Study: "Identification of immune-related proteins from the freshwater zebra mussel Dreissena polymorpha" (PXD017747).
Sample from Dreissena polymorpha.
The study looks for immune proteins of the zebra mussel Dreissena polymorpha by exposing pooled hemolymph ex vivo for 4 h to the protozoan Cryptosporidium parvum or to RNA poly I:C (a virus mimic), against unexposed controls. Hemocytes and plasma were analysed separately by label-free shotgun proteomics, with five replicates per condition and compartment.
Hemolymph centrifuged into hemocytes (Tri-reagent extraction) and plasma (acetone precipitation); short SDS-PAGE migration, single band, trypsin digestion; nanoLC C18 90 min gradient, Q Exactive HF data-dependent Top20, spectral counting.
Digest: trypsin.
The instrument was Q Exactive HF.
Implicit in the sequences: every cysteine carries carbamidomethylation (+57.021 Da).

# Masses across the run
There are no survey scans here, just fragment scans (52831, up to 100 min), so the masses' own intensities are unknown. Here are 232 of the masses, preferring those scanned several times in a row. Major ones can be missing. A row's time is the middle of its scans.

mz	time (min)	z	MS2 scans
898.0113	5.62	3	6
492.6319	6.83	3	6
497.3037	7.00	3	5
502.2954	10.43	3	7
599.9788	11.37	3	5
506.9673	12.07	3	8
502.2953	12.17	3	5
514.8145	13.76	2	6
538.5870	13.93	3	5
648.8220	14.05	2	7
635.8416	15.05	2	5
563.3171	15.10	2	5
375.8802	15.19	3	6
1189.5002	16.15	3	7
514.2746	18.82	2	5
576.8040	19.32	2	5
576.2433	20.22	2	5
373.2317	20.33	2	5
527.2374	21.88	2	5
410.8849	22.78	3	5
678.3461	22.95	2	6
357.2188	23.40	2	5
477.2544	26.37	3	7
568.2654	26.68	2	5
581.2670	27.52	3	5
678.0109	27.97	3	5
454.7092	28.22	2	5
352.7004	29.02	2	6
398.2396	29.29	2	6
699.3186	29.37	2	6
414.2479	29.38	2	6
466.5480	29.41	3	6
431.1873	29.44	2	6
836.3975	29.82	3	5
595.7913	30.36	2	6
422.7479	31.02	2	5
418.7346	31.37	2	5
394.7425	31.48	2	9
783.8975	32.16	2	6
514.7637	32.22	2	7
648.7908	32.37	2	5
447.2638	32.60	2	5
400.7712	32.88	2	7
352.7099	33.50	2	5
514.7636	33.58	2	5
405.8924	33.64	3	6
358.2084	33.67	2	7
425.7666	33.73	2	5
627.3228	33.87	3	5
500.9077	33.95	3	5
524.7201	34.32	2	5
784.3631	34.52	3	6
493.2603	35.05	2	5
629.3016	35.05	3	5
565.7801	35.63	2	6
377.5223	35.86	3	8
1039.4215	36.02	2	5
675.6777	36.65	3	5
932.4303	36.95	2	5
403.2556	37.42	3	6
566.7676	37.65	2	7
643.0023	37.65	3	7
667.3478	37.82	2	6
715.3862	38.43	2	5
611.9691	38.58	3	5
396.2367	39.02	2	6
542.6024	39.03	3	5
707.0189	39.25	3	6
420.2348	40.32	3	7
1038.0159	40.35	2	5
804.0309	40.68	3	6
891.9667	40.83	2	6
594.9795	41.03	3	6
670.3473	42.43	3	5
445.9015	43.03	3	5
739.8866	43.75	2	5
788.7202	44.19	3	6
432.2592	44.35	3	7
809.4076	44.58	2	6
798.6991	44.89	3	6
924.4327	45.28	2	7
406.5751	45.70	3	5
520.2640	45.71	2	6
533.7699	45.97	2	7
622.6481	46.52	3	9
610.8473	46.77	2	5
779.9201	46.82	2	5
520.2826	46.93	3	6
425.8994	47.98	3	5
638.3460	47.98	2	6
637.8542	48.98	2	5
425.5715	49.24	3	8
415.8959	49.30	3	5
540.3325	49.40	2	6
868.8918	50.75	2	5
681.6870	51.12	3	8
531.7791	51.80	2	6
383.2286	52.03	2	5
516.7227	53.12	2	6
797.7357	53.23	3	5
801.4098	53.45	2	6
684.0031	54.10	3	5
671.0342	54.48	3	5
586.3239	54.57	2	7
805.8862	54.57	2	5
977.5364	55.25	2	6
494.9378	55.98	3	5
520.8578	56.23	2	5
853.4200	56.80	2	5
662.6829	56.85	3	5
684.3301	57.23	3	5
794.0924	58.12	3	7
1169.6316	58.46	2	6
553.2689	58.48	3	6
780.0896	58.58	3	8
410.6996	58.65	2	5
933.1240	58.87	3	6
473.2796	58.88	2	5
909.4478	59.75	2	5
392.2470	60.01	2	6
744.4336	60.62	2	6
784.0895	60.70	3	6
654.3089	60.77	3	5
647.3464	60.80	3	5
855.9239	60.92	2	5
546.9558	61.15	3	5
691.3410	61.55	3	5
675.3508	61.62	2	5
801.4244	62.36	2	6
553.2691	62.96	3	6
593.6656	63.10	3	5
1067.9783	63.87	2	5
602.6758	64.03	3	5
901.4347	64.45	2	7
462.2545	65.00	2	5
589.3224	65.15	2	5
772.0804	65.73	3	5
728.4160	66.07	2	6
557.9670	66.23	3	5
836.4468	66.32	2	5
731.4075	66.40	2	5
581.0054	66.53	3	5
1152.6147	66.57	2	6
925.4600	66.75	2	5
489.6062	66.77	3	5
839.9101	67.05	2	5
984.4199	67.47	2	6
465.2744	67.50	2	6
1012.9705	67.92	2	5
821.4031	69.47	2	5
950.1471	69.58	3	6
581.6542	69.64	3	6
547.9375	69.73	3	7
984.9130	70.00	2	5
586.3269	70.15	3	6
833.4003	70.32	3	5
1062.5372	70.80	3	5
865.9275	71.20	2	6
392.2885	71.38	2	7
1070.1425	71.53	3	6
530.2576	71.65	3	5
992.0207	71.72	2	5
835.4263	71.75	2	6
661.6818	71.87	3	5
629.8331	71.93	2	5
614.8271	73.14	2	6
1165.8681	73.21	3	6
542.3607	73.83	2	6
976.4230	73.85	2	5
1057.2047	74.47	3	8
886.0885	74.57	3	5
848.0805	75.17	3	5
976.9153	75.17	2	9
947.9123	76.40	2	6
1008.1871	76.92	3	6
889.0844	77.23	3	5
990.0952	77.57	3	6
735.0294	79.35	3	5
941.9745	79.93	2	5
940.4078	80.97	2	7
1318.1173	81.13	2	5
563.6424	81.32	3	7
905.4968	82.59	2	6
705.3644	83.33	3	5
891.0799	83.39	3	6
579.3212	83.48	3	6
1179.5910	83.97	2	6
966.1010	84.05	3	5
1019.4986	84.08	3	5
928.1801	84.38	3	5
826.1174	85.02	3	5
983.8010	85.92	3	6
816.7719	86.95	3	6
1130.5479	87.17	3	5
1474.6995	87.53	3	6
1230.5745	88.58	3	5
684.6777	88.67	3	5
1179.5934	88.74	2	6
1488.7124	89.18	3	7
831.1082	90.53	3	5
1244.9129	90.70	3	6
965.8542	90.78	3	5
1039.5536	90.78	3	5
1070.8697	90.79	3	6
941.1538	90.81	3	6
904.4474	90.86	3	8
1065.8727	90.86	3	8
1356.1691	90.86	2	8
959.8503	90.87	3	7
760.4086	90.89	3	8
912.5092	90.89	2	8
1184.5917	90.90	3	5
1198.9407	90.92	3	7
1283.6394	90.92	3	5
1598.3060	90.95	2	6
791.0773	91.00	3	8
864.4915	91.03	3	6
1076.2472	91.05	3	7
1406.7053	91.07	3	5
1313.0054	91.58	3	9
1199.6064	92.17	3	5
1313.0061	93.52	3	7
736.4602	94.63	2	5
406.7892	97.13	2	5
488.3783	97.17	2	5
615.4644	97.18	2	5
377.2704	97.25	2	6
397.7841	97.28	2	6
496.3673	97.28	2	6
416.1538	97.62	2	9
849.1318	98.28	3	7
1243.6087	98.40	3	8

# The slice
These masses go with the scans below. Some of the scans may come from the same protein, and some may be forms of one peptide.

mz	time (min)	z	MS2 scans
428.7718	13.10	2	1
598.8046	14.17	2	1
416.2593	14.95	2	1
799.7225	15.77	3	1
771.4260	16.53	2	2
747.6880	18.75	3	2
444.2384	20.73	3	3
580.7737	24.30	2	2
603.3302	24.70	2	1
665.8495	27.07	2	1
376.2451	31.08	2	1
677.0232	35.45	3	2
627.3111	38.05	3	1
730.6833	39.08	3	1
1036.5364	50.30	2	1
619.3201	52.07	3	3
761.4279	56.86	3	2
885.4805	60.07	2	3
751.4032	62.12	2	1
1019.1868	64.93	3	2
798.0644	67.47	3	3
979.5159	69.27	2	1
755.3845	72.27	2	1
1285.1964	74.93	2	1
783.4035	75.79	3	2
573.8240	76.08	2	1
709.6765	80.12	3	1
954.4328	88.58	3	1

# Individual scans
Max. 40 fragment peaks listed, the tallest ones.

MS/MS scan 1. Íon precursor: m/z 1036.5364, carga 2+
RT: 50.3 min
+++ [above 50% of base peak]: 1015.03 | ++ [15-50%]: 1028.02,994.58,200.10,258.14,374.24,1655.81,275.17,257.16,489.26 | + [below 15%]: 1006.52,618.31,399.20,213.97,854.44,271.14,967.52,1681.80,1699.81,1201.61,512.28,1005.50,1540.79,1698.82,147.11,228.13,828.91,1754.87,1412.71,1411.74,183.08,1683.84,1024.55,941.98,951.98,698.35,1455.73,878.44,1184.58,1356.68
Labelled peaks:
147.11 → y1 +K
275.17 → y2 +Q
374.24 → y3 +V
489.26 → y4 +D
618.31 → y5 +E
200.10 → b2 +AQ
271.14 → b3 +A
399.20 → b4 +Q
512.28 → b5 +I
698.35 → b7 +AD
854.44 → b8 +R
967.52 → b9 +L
1024.55 → b10 +G
1184.58 → b11 +C
1698.82 → b15
257.16 → y2-18
258.14 → y2-17
828.91 → y14-17^2
183.08 → b2-17
1681.80 → b15-17
1028.02 → p-17^2
228.13 → int(VQ)
1699.81 → b15 M+1
Match: AQAQIADRLGCK[Carbamyl]VEDVQK, probability 90%

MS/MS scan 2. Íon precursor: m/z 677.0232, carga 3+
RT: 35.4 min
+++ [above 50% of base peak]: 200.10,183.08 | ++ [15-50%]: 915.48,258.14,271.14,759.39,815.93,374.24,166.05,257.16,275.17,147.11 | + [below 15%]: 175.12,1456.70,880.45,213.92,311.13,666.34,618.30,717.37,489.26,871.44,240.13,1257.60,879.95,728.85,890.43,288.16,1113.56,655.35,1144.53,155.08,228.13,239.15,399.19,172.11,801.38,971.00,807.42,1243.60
Relative to scan 1, this peptide measures about 43.01 Da lighter. Shared peaks include that scan's b2, b3, b4, y1, y2, y3, y4 and y5.
Labelled peaks:
147.11 → y1 +K
275.17 → y2 +Q
374.24 → y3 +V
489.26 → y4 +D
618.30 → y5 +E
717.37 → y6 +V
759.39 → y13^2
815.93 → y14^2 +I
879.95 → y15^2 +Q
915.48 → y16^2 +A
200.10 → b2 +AQ
271.14 → b3 +A
399.19 → b4 +Q
257.16 → y2-18
258.14 → y2-17
807.42 → y14-17^2
871.44 → y15-17^2
971.00 → y17-17^2
183.08 → b2-17
172.11 → a2
228.13 → int(VQ)
880.45 → y15^2 M+1
Match: AQAQIADRLGCKVEDVQK, probability 99%

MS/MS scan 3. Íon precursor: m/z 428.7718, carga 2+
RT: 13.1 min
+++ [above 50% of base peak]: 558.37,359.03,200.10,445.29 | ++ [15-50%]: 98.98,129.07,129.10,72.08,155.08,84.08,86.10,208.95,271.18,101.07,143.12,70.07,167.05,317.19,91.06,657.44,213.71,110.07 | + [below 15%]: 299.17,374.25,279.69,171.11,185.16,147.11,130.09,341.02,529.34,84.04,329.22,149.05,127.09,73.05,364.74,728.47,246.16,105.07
Labelled peaks:
147.11 → y1 +K
374.25 → y3 +AR
445.29 → y4 +A
558.37 → y5 +I
279.69 → y5^2
657.44 → y6 +V
329.22 → y6^2
364.74 → y7^2 +A
129.07 → b2 +GA
200.10 → b3 +A
299.17 → b4 +V
129.10 → y1-18
130.09 → y1-17
271.18 → y5-17^2
101.07 → a2
143.12 → int(AV-28)
171.11 → int(AV)
72.08 → imm. V
84.08 → imm. K-17
86.10 → imm. L/I
Match: GAAVIAARK, probability 99%

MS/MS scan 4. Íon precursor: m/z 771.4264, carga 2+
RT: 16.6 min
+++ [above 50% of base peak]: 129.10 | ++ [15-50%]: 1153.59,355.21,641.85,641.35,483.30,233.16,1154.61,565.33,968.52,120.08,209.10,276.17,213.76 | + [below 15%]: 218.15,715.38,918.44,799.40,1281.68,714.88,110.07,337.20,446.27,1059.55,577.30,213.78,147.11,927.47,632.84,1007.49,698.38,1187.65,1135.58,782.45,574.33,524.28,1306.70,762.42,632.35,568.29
Labelled peaks:
147.11 → y1 +K
218.15 → y2 +A
355.21 → y3 +H
483.30 → y4 +K
782.45 → y7 +ALD
968.52 → y9 +GE
1153.59 → y11 +GQ
577.30 → y11^2
1281.68 → y12 +K
641.35 → y12^2
714.88 → y13^2 +F
446.27 → b4
574.33 → b5 +Q
1059.55 → b10
1187.65 → b11 +K
698.38 → b13^2 +HA
129.10 → y1-18
337.20 → y3-18
1135.58 → y11-18
568.29 → y11-18^2
632.35 → y12-18^2
632.84 → y12-17^2
1306.70 → b12-18
233.16 → a2
762.42 → p-18^2
209.10 → int(HA)
276.17 → int(FK)
110.07 → imm. H
120.08 → imm. F
641.85 → y12^2 M+1
Match: IFKGQGEALDKHAK, probability 99%

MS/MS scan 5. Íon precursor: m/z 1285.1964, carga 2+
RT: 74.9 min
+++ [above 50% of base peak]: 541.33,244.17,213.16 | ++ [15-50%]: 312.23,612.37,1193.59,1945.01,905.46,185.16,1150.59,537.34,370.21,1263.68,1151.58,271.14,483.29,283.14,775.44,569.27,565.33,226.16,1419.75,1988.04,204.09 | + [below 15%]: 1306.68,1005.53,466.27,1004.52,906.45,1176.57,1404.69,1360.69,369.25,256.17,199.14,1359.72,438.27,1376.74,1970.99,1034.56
Labelled peaks:
244.17 → y2 +PK
541.33 → y5 +PSI
612.37 → y6 +A
775.44 → y7 +Y
1193.59 → y10 +CSK[Carbamyl]
1306.68 → y11 +I
1988.04 → y18
213.16 → b2 +VI
312.23 → b3 +V
226.16 → y2-18
1176.57 → y10-17
1970.99 → y18-17
565.33 → b6-17
185.16 → a2
199.14 → int(VV)
256.17 → int(VVG)
271.14 → int(VGN)
283.14 → int(NPA)
369.25 → int(IVVG)
370.21 → int(VVGN)
569.27 → int(PANTNA)
Match: VIVVGNPANTNALICSK[Carbamyl]YAPSIPK, probability 35%

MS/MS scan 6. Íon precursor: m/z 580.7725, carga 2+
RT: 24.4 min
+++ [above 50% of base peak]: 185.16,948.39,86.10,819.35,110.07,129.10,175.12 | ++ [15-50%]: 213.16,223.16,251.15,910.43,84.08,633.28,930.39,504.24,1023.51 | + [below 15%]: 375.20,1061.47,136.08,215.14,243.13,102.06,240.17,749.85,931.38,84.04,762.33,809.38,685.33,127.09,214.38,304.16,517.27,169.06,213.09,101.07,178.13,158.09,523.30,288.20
Labelled peaks:
175.12 → y1 +R
304.16 → y2 +E
375.20 → y3 +A
504.24 → y4 +E
633.28 → y5 +E
762.33 → y6 +E
819.35 → y7 +G
948.39 → y8 +E
1061.47 → y9 +L
213.16 → b2 +VL
158.09 → y1-17
185.16 → a2
215.14 → int(LE-28)
243.13 → int(LE)
84.04 → imm. E-18
86.10 → imm. L/I
102.06 → imm. E
Match: VLEGEEEAER, probability 99%
Apparently also in the isolation window: HLTYENVER, 2+, precursor 580.79. Ions: b2 251.15, y4 517.27, y6 809.38, y7 910.43, y8 1023.51

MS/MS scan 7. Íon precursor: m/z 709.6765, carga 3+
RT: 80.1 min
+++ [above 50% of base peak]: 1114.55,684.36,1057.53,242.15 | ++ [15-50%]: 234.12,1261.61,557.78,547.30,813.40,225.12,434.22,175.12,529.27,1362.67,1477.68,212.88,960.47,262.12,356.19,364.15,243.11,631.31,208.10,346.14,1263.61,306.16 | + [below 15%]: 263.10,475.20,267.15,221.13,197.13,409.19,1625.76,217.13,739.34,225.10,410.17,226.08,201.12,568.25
Labelled peaks:
175.12 → y1 +R
306.16 → y2 +M
434.22 → y3 +Q
547.30 → y4 +I
684.36 → y5 +H
813.40 → y6 +E
960.47 → y7 +F
1057.53 → y8 +P
529.27 → y8^2
1114.55 → y9 +G
557.78 → y9^2
1261.61 → y10 +F
631.31 → y10^2
1362.67 → y11 +T
1477.68 → y12 +D
739.34 → y12^2
242.15 → b2 +IQ
356.19 → b3 +N
225.12 → b2-17
234.12 → int(NF-28)
243.11 → int(QN)
262.12 → int(NF)
263.10 → int(FD)
409.19 → int(NFF)
Match: IQNFFDTFGPFEHIQMR, probability 99%

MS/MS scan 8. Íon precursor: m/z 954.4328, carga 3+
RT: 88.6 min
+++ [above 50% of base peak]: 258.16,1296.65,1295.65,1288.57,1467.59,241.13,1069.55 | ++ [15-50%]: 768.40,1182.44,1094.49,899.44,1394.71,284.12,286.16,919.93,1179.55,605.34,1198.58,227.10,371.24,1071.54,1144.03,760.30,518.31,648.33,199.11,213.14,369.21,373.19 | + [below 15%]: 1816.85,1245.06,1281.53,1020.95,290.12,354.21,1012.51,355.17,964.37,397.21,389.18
Labelled peaks:
371.24 → y3 +PVR
518.31 → y4 +F
605.34 → y5 +S
768.40 → y6 +Y
899.44 → y7 +M
1012.51 → y8 +L
1069.55 → y9 +G
1198.58 → y10 +E
1295.65 → y11 +P
648.33 → y11^2
1394.71 → y12 +V
1816.85 → y16
1020.95 → y18^2 +SD[Cation:Na]
1094.49 → y19^2 +F
1144.03 → y20^2 +V
1179.55 → y21^2 +A
1245.06 → y22^2 +M
1288.57 → y23^2 +S
286.16 → b2 +WV
373.19 → b3 +S
1467.59 → b13
354.21 → y3-17
355.17 → b3-18
258.16 → a2
199.11 → int(PE-28)
227.10 → int(PE)
284.12 → int(PEG)
290.12 → int(SMA)
389.18 → int(VSMA)
397.21 → int(PEGL)
1296.65 → y11 M+1
Match: WVSMAVFSDGSYDVPEGLMYSFPVR + a sodium ion in place of a proton (+21.982 Da) (site open), probability 90%

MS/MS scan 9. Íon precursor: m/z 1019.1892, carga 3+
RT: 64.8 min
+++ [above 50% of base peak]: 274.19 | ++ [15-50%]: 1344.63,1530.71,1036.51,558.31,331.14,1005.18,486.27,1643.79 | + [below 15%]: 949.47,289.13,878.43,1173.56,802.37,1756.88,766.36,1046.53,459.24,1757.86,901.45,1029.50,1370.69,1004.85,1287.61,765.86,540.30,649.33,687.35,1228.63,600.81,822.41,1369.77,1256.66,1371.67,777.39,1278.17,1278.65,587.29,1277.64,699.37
Labelled peaks: none made
Match: no peptide assigned

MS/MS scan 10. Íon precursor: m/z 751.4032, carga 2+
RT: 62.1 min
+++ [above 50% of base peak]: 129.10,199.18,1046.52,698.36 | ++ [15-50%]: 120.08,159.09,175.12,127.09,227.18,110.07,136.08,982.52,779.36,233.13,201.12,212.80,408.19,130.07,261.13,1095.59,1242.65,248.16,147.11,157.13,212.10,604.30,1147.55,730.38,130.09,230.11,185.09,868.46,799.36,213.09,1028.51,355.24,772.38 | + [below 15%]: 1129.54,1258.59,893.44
Labelled peaks:
147.11 → y1 +K
248.16 → y2 +T
779.36 → y6
1046.52 → y9 +PGL
1147.55 → y10 +T
227.18 → b2 +II
355.24 → b3 +Q
129.10 → y1-18
130.09 → y1-17
1028.51 → y9-18
1258.59 → y11-17
199.18 → a2
159.09 → imm. W
Match: IIQTPGLWETDTK, probability 90%

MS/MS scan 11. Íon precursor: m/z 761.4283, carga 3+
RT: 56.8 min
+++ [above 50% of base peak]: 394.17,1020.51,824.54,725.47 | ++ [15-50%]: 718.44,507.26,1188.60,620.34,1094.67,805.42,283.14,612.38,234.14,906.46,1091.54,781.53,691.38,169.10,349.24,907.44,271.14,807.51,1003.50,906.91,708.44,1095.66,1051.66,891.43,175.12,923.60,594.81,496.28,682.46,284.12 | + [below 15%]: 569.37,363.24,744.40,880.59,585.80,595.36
Labelled peaks:
234.14 → y2 +SK
394.17 → y3 +C
507.26 → y4 +I
620.34 → y5 +L
691.38 → y6 +A
805.42 → y7 +N
906.46 → y8 +T
1020.51 → y9 +N
1091.54 → y10 +A
1188.60 → y11 +P
594.81 → y11^2
612.38 → b5
725.47 → b6 +I
363.24 → b6^2
824.54 → b7 +V
923.60 → b8 +V
1094.67 → b10 +GN
1003.50 → y9-17
585.80 → y11-18^2
496.28 → b4-17
595.36 → b5-17
708.44 → b6-17
807.51 → b7-17
169.10 → int(PA)
271.14 → int(VGN)
283.14 → int(NPA)
Match: KNVK[Carbamyl]VIVVGNPANTNALICSK, probability 75%; alternatively [Carbamyl]-KNVKVIVVGNPANTNALICSK, probability 10%; alternatively K[Carbamyl]NVKVIVVGNPANTNALICSK, probability 5%

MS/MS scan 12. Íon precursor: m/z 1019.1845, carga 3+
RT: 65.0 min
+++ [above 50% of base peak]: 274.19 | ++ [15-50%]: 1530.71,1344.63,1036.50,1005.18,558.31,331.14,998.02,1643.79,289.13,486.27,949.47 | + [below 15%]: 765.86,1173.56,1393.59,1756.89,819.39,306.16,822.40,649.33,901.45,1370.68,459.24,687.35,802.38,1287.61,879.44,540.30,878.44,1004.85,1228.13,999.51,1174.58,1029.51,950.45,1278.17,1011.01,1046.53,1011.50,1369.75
Labelled peaks:
274.19 → y2 +VR
486.27 → y4 +PD
649.33 → y5 +Y
878.44 → y7 +TQ
949.47 → y8 +A
1036.50 → y9 +S
1173.56 → y10 +H
1287.61 → y11 +N
1344.63 → y12 +G
1530.71 → y13 +W
765.86 → y13^2
1643.79 → y14 +I
822.40 → y14^2
1756.89 → y15 +I
331.14 → b3 +LGC
459.24 → b4 +K
558.31 → b5 +V
687.35 → b6 +E
802.38 → b7 +D
901.45 → b8 +V
1029.51 → b9 +Q
540.30 → b5-18
1011.50 → b9-18
289.13 → int(CK)
879.44 → y7 M+1
Match: LGCKVEDVQK[Carbamyl]VIIWGNHSATQYPDVR, probability 90%

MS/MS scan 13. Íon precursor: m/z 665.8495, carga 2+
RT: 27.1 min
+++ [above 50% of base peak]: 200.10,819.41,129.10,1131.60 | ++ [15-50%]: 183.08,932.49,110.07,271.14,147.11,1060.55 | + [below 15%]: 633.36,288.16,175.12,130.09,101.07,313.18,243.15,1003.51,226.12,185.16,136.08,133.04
Compared with scan 2, this peptide measures about 698.36 Da lighter. The peaks in common include scan 2's b2, b3 and y1.
Labelled peaks:
147.11 → y1 +K
633.36 → y5
819.41 → y7 +AD
932.49 → y8 +I
1060.55 → y9 +Q
1131.60 → y10 +A
200.10 → b2 +AQ
271.14 → b3 +A
129.10 → y1-18
130.09 → y1-17
183.08 → b2-17
243.15 → a3
101.07 → imm. Q
133.04 → imm. C(cam)
Match: AQAQIADRLGCK, probability 99%

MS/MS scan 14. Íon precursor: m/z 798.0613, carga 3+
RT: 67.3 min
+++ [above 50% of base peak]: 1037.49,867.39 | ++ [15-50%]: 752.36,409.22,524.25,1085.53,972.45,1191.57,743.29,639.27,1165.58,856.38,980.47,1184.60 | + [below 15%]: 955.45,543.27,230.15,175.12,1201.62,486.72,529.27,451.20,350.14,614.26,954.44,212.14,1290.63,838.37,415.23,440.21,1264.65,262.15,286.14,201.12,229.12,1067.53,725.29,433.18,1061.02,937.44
Labelled peaks:
175.12 → y1 +R
262.15 → y2 +S
409.22 → y3 +F
524.25 → y4 +D
639.27 → y5 +D
752.36 → y6 +I
867.39 → y7 +D
980.47 → y8 +L
1037.49 → y9 +G
230.15 → b2 +TK
972.45 → b8
486.72 → b8^2
1085.53 → b9 +I
543.27 → b9^2
1184.60 → b10 +V
1191.57 → y10-17
1290.63 → y11-17
212.14 → b2-18
954.44 → b8-18
1067.53 → b9-18
201.12 → int(LD-28)
229.12 → int(LD)
286.14 → int(GLD)
350.14 → int(PDH)
451.20 → int(PDHT)
614.26 → int(PDHTY)
Match: TKPDHTYEIVK[Carbamyl]GLDIDDFSR, probability 90%

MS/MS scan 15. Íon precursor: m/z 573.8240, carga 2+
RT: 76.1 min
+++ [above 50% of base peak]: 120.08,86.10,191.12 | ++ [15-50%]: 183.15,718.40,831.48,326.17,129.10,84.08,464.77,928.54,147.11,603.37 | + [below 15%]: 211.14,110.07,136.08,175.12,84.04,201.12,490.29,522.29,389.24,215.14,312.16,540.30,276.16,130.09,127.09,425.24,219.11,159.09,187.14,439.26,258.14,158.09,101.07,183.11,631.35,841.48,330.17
Labelled peaks:
147.11 → y1 +K
276.16 → y2 +E
389.24 → y3 +L
490.29 → y4 +T
603.37 → y5 +L
718.40 → y6 +D
831.48 → y7 +L
928.54 → y8 +P
464.77 → y8^2
219.11 → b2 +AF
129.10 → y1-18
130.09 → y1-17
258.14 → y2-18
191.12 → a2
183.15 → int(PL-28)
187.14 → int(LT-28)
211.14 → int(PL)
215.14 → int(LT)
312.16 → int(DLT-18)
326.17 → int(PLD)
330.17 → int(DLT)
439.26 → int(PLDL)
540.30 → int(PLDLT)
84.04 → imm. E-18
84.08 → imm. K-17
86.10 → imm. L/I
120.08 → imm. F
Match: AFPLDLTLEK, probability 99%

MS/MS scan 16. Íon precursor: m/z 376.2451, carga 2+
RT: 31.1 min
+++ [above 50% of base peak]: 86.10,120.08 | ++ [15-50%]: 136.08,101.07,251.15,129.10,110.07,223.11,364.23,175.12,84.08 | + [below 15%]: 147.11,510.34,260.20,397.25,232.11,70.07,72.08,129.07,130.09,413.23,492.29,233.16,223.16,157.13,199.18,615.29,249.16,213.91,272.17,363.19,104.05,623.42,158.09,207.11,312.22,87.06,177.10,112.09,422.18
Labelled peaks:
147.11 → y1 +K
260.20 → y2 +L
397.25 → y3 +H
510.34 → y4 +L
623.42 → y5 +L
312.22 → y5^2
129.07 → b2 +GA
492.29 → b5 +LLH
129.10 → y1-18
130.09 → y1-17
101.07 → a2
223.16 → int(LH-28)
251.15 → int(LH)
364.23 → int(LLH)
84.08 → imm. K-17
86.10 → imm. L/I
110.07 → imm. H
Match: GALLHLK, probability 99%

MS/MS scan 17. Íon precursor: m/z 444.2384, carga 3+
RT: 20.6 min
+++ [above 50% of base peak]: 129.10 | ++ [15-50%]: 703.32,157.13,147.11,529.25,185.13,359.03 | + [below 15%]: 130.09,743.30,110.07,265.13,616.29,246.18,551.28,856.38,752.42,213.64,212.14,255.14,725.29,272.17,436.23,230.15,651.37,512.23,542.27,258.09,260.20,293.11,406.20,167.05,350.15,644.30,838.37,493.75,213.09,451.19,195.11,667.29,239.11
Labelled peaks:
147.11 → y1 +K
246.18 → y2 +V
651.37 → y5 +YEI
752.42 → y6 +T
551.28 → y9^2 +PDH
230.15 → b2 +TK
129.10 → y1-18
130.09 → y1-17
436.23 → y7-18^2
493.75 → y8-18^2
542.27 → y9-18^2
212.14 → b2-18
350.15 → int(PDH)
406.20 → int(YEI)
451.19 → int(PDHT)
743.30 → int(PDHTYE)
110.07 → imm. H
Match: TKPDHTYEIVK, probability 99%

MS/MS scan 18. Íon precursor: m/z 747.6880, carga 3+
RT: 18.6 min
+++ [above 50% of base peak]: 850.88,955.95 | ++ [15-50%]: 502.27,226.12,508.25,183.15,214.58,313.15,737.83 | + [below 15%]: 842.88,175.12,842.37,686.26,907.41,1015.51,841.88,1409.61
Labelled peaks:
175.12 → y1 +R
502.27 → y4 +VNN
1015.51 → y8
508.25 → y8^2
737.83 → y12^2
850.88 → y14^2 +PE
907.41 → y15^2 +I
955.95 → y16^2 +P
841.88 → y14-18^2
842.37 → y14-17^2
313.15 → b3-18
686.26 → int(PENTED)
Match: SDKPIPENTEDNRQDVNNR, probability 90%

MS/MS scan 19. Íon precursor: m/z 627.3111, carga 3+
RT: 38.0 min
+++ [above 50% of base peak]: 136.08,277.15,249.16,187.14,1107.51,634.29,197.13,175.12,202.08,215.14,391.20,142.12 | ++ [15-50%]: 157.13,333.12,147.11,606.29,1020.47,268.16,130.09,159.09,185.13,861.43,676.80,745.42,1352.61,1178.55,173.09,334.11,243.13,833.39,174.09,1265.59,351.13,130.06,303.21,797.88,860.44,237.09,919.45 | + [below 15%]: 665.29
Labelled peaks:
147.11 → y1 +K
745.42 → y6
1107.51 → y9 +SCD
1178.55 → y10 +A
1265.59 → y11 +S
1352.61 → y12 +S
676.80 → y12^2
797.88 → y14^2 +LE
833.39 → y15^2 +A
215.14 → b2 +LT
860.44 → b9
1020.47 → b10 +C
130.09 → y1-17
197.13 → b2-18
268.16 → b3-18
187.14 → a2
Match: LTALESSASCDAEIREK, probability 90%

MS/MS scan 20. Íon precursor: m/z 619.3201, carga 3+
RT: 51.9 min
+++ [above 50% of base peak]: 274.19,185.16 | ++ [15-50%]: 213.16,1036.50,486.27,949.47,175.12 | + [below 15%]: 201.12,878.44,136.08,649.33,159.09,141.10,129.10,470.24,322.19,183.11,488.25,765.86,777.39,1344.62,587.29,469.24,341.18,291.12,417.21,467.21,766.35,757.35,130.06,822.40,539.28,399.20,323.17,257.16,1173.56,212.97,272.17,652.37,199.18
Against scan 12, this peptide measures about 1199.59 Da lighter. Shared peaks include that scan's y5, y7, y8, y9, y10, y12, y13^2 and y14^2.
Labelled peaks:
175.12 → y1 +R
274.19 → y2 +V
486.27 → y4 +PD
649.33 → y5 +Y
777.39 → y6 +Q
878.44 → y7 +T
949.47 → y8 +A
1036.50 → y9 +S
1173.56 → y10 +H
587.29 → y10^2
1344.62 → y12 +GN
765.86 → y13^2 +W
822.40 → y14^2 +I
213.16 → b2 +VI
257.16 → y2-17
469.24 → y4-17
757.35 → y13-17^2
185.16 → a2
136.08 → imm. Y
159.09 → imm. W
Match: VIIWGNHSATQYPDVR, probability 99%

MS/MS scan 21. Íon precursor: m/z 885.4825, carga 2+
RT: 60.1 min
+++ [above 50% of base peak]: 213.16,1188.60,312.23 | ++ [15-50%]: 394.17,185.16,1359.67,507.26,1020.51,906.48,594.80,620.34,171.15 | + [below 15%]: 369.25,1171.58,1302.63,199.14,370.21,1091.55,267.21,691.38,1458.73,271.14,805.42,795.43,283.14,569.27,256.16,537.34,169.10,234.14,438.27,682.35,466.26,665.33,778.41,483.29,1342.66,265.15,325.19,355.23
Labelled peaks:
234.14 → y2 +SK
394.17 → y3 +C
507.26 → y4 +I
620.34 → y5 +L
691.38 → y6 +A
805.42 → y7 +N
906.48 → y8 +T
1020.51 → y9 +N
1091.55 → y10 +A
1188.60 → y11 +P
594.80 → y11^2
1302.63 → y12 +N
1359.67 → y13 +G
1458.73 → y14 +V
213.16 → b2 +VI
312.23 → b3 +V
1171.58 → y11-17
185.16 → a2
169.10 → int(PA)
171.15 → int(VV-28)
199.14 → int(VV)
256.16 → int(VVG)
271.14 → int(VGN)
283.14 → int(NPA)
369.25 → int(IVVG)
370.21 → int(VVGN)
569.27 → int(PANTNA)
Match: VIVVGNPANTNALICSK, probability 99%

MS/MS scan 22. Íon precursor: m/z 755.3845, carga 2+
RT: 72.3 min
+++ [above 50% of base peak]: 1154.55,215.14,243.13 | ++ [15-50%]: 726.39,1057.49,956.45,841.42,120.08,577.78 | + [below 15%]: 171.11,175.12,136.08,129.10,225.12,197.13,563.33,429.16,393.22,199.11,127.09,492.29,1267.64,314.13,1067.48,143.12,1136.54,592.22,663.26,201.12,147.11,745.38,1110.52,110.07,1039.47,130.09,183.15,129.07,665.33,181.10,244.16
Labelled peaks:
175.12 → y1 +R
393.22 → y3 +AF
492.29 → y4 +V
563.33 → y5 +A
726.39 → y6 +Y
841.42 → y7 +D
956.45 → y8 +D
1057.49 → y9 +T
1154.55 → y10 +P
577.78 → y10^2
1267.64 → y11 +I
243.13 → b2 +EI
1136.54 → y10-18
225.12 → b2-18
215.14 → a2
143.12 → int(AV-28)
171.11 → int(AV)
181.10 → int(PT-18)
199.11 → int(PT)
314.13 → int(PTD)
429.16 → int(PTDD)
592.22 → int(PTDDY)
663.26 → int(PTDDYA)
120.08 → imm. F
136.08 → imm. Y
Match: EIIPTDDYAVAFR, probability 99%

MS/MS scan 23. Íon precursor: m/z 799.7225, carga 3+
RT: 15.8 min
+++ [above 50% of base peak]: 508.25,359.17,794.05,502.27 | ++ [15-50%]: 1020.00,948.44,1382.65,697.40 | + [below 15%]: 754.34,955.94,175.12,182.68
Compared with scan 18, the neutral mass is about 156.10 Da heavier. Recurring here: scan 18's y1, y4, y8^2 and y16^2.
Labelled peaks:
175.12 → y1 +R
502.27 → y4 +VNN
508.25 → y8^2
955.94 → y16^2
1020.00 → y17^2 +K
359.17 → b3 +RSD
697.40 → b6 +KPI
1382.65 → b12
948.44 → b16^2
794.05 → p-17^3
Match: RSDKPIPENTEDNRQDVNNR, probability 90%

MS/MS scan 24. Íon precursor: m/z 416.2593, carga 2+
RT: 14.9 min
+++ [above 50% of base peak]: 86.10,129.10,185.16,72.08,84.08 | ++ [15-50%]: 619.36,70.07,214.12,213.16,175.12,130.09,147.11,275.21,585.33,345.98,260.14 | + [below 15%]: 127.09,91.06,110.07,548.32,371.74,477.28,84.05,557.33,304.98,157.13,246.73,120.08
Labelled peaks:
147.11 → y1 +K
275.21 → y2 +K
477.28 → y4 +AM
548.32 → y5 +A
619.36 → y6 +A
213.16 → b2 +VI
129.10 → y1-18
130.09 → y1-17
185.16 → a2
214.12 → int(AAA)
260.14 → int(MK)
72.08 → imm. V
84.08 → imm. K-17
86.10 → imm. L/I
Match: VIAAAMKK, probability 99%

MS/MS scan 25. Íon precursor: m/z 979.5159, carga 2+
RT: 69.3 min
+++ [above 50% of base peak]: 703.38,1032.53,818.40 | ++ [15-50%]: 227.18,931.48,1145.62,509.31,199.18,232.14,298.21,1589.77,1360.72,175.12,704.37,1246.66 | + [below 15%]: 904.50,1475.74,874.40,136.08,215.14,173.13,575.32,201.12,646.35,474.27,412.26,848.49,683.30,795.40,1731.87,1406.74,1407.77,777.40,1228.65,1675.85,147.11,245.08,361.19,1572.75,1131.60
Labelled peaks:
175.12 → y1 +R
232.14 → y2 +G
361.19 → y3 +E
474.27 → y4 +L
575.32 → y5 +T
646.35 → y6 +A
703.38 → y7 +G
818.40 → y8 +N[Deamidated]
931.48 → y9 +L
1032.53 → y10 +T
1145.62 → y11 +I
1246.66 → y12 +T
1360.72 → y13 +N
1475.74 → y14 +D
1589.77 → y15 +N
795.40 → y15^2
1731.87 → y17 +AA
227.18 → b2 +LL
298.21 → b3 +A
1228.65 → y12-18
1572.75 → y15-17
199.18 → a2
215.14 → int(TI)
Match: LLAANDNTITLN[Deamidated]GATLEGR, probability 99%

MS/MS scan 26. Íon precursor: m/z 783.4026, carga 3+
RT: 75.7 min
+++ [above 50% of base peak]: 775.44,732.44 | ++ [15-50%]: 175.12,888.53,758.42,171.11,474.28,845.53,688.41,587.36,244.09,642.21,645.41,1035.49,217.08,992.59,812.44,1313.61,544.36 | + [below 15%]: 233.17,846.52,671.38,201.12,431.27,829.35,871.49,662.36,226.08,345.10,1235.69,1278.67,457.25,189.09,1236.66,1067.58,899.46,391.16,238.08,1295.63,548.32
Labelled peaks:
175.12 → y1 +R
474.28 → y3 +QK[Carbamyl]
587.36 → y4 +I
688.41 → y5 +T
775.44 → y6 +S
888.53 → y7 +I
171.11 → b2 +AV
829.35 → b7
1313.61 → b11
457.25 → y3-17
671.38 → y5-17
758.42 → y6-17
871.49 → y7-17
189.09 → int(ST)
201.12 → int(IS)
244.09 → int(QD)
345.10 → int(DDN)
391.16 → int(NEF)
Match: AVQDDNWLKNEFISTIQK[Carbamyl]R, probability 90%

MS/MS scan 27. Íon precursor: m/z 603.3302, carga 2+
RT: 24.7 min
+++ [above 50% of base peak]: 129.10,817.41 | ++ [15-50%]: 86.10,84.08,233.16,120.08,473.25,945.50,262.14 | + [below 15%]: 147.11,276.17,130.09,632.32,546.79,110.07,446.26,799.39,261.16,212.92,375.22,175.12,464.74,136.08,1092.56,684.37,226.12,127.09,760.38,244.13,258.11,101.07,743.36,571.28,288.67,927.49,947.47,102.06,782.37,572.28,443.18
Against scan 4, this peptide measures about 336.19 Da lighter. The peaks in common include that scan's y1. Moved by the same mass, divided by the ion's charge: scan 4's y7 to 446.26 (y4 here), y9 to 632.32 (y6 here), y11 to 817.41 (y8 here), y12 to 945.50 (y9 here), y12^2 to 473.25 (y9^2 here).
Labelled peaks:
147.11 → y1 +K
262.14 → y2 +D
375.22 → y3 +L
446.26 → y4 +A
632.32 → y6 +GE
817.41 → y8 +GQ
945.50 → y9 +K
473.25 → y9^2
1092.56 → y10 +F
546.79 → y10^2
261.16 → b2 +IF
129.10 → y1-18
130.09 → y1-17
244.13 → y2-18
799.39 → y8-18
464.74 → y9-17^2
743.36 → b7-17
927.49 → b9-17
233.16 → a2
276.17 → int(FK)
84.08 → imm. K-17
86.10 → imm. L/I
101.07 → imm. Q
102.06 → imm. E
120.08 → imm. F
Match: IFKGQGEALDK, probability 99%

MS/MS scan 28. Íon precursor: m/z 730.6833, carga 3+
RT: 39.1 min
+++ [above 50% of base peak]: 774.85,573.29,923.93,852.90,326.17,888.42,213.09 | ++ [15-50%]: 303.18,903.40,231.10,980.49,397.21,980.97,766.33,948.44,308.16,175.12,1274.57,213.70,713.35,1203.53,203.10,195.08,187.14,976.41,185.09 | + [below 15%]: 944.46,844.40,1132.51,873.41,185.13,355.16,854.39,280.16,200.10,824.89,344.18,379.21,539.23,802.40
Labelled peaks: none made
Match: not identified

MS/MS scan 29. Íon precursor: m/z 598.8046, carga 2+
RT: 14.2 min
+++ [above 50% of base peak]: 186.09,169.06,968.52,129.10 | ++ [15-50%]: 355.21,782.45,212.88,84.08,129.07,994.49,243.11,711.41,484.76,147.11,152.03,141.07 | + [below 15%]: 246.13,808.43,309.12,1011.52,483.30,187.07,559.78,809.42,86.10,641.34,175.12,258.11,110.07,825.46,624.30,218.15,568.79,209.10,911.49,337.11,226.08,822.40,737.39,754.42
Against scan 4, this peptide measures about 345.24 Da lighter. The peaks in common include that scan's y1, y2 and y3.
Labelled peaks:
147.11 → y1 +K
218.15 → y2 +A
355.21 → y3 +H
641.34 → y5 +DK[Carbamyl]
754.42 → y6 +L
825.46 → y7 +A
1011.52 → y9 +GE
186.09 → b2 +GQ
243.11 → b3 +G
129.10 → y1-18
624.30 → y5-17
737.39 → y6-17
808.43 → y7-17
994.49 → y9-17
169.06 → b2-17
226.08 → b3-17
187.07 → int(GE)
209.10 → int(HA)
258.11 → int(GEA)
84.08 → imm. K-17
86.10 → imm. L/I
110.07 → imm. H
Match: GQGEALDK[Carbamyl]HAK, probability 50%

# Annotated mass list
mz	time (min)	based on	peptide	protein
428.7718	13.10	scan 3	GAAVIAARK	Malate dehydrogenase (A0A9D4KTC6)
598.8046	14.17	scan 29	GQGEALDK[Carbamyl]HAK (uncertain)	Malate dehydrogenase (A0A9D4KTC6), if the peptide is right
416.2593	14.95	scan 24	VIAAAMKK	Uncharacterized protein (A0A9D4DK61)
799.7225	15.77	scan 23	RSDKPIPENTEDNRQDVNNR	Uncharacterized protein (A0A9D4DK61)
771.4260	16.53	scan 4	IFKGQGEALDKHAK	Malate dehydrogenase (A0A9D4KTC6)
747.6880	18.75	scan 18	SDKPIPENTEDNRQDVNNR	Uncharacterized protein (A0A9D4DK61)
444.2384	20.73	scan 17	TKPDHTYEIVK	Malate dehydrogenase (A0A9D4KTC6)
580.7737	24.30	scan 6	VLEGEEEAER	Uncharacterized protein (A0A9D4DK61)
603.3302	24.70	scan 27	IFKGQGEALDK	Malate dehydrogenase (A0A9D4KTC6)
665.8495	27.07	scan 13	AQAQIADRLGCK	Malate dehydrogenase (A0A9D4KTC6)
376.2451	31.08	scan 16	GALLHLK	Uncharacterized protein (A0A9D4DK61)
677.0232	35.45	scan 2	AQAQIADRLGCKVEDVQK	Malate dehydrogenase (A0A9D4KTC6)
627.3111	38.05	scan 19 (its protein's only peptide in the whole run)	LTALESSASCDAEIREK	RPRD1A/B C-terminal domain-containing protein (A0A9D4E8V0) (rests on one peptide)
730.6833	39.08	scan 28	unassigned	-
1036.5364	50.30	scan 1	AQAQIADRLGCK[Carbamyl]VEDVQK	Malate dehydrogenase (A0A9D4KTC6)
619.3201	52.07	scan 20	VIIWGNHSATQYPDVR	Malate dehydrogenase (A0A9D4KTC6)
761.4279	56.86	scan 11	KNVK[Carbamyl]VIVVGNPANTNALICSK (site uncertain)	Malate dehydrogenase (A0A9D4KTC6)
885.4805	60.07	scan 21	VIVVGNPANTNALICSK	Malate dehydrogenase (A0A9D4KTC6)
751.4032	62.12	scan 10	IIQTPGLWETDTK	small monomeric GTPase (A0A9D4C2Z9)
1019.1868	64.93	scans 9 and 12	LGCKVEDVQK[Carbamyl]VIIWGNHSATQYPDVR	Malate dehydrogenase (A0A9D4KTC6)
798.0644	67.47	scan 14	TKPDHTYEIVK[Carbamyl]GLDIDDFSR	Malate dehydrogenase (A0A9D4KTC6)
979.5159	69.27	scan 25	LLAANDNTITLN[Deamidated]GATLEGR	Uncharacterized protein (A0A9D4DK61)
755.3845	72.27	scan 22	EIIPTDDYAVAFR	a variant or close relative of Malate dehydrogenase (A0A9D4KTC6)
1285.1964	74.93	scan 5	VIVVGNPANTNALICSK[Carbamyl]YAPSIPK (only a guess)	Malate dehydrogenase (A0A9D4KTC6), if the peptide is right
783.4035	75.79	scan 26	AVQDDNWLKNEFISTIQK[Carbamyl]R	Malate dehydrogenase (A0A9D4KTC6)
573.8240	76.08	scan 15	AFPLDLTLEK	Uncharacterized protein (A0A9D4DK61)
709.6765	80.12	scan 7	IQNFFDTFGPFEHIQMR	Uncharacterized protein (A0A9D4DK61)
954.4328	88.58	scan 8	WVSMAVFSDGSYDVPEGLMYSFPVR with a sodium ion in place of a proton (+21.982 Da); the site is not settled	Malate dehydrogenase (A0A9D4KTC6)

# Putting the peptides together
- Scans 1, 2, 3, 4, 8, 11, 12, 13, 14, 17, 20, 21, 22, 26 and 27: 14 peptides of Malate dehydrogenase (DPMN_087807, A0A9D4KTC6) or of its close relatives. Scans 5 and 29 may belong here too.
- Scans 6, 7, 15, 16, 18, 23, 24 and 25: 8 peptides of Uncharacterized protein (DPMN_185310, A0A9D4DK61). These scans cover residues 277-284, 302-321, 327-353, 440-446 and 496-524 of its 604 residues.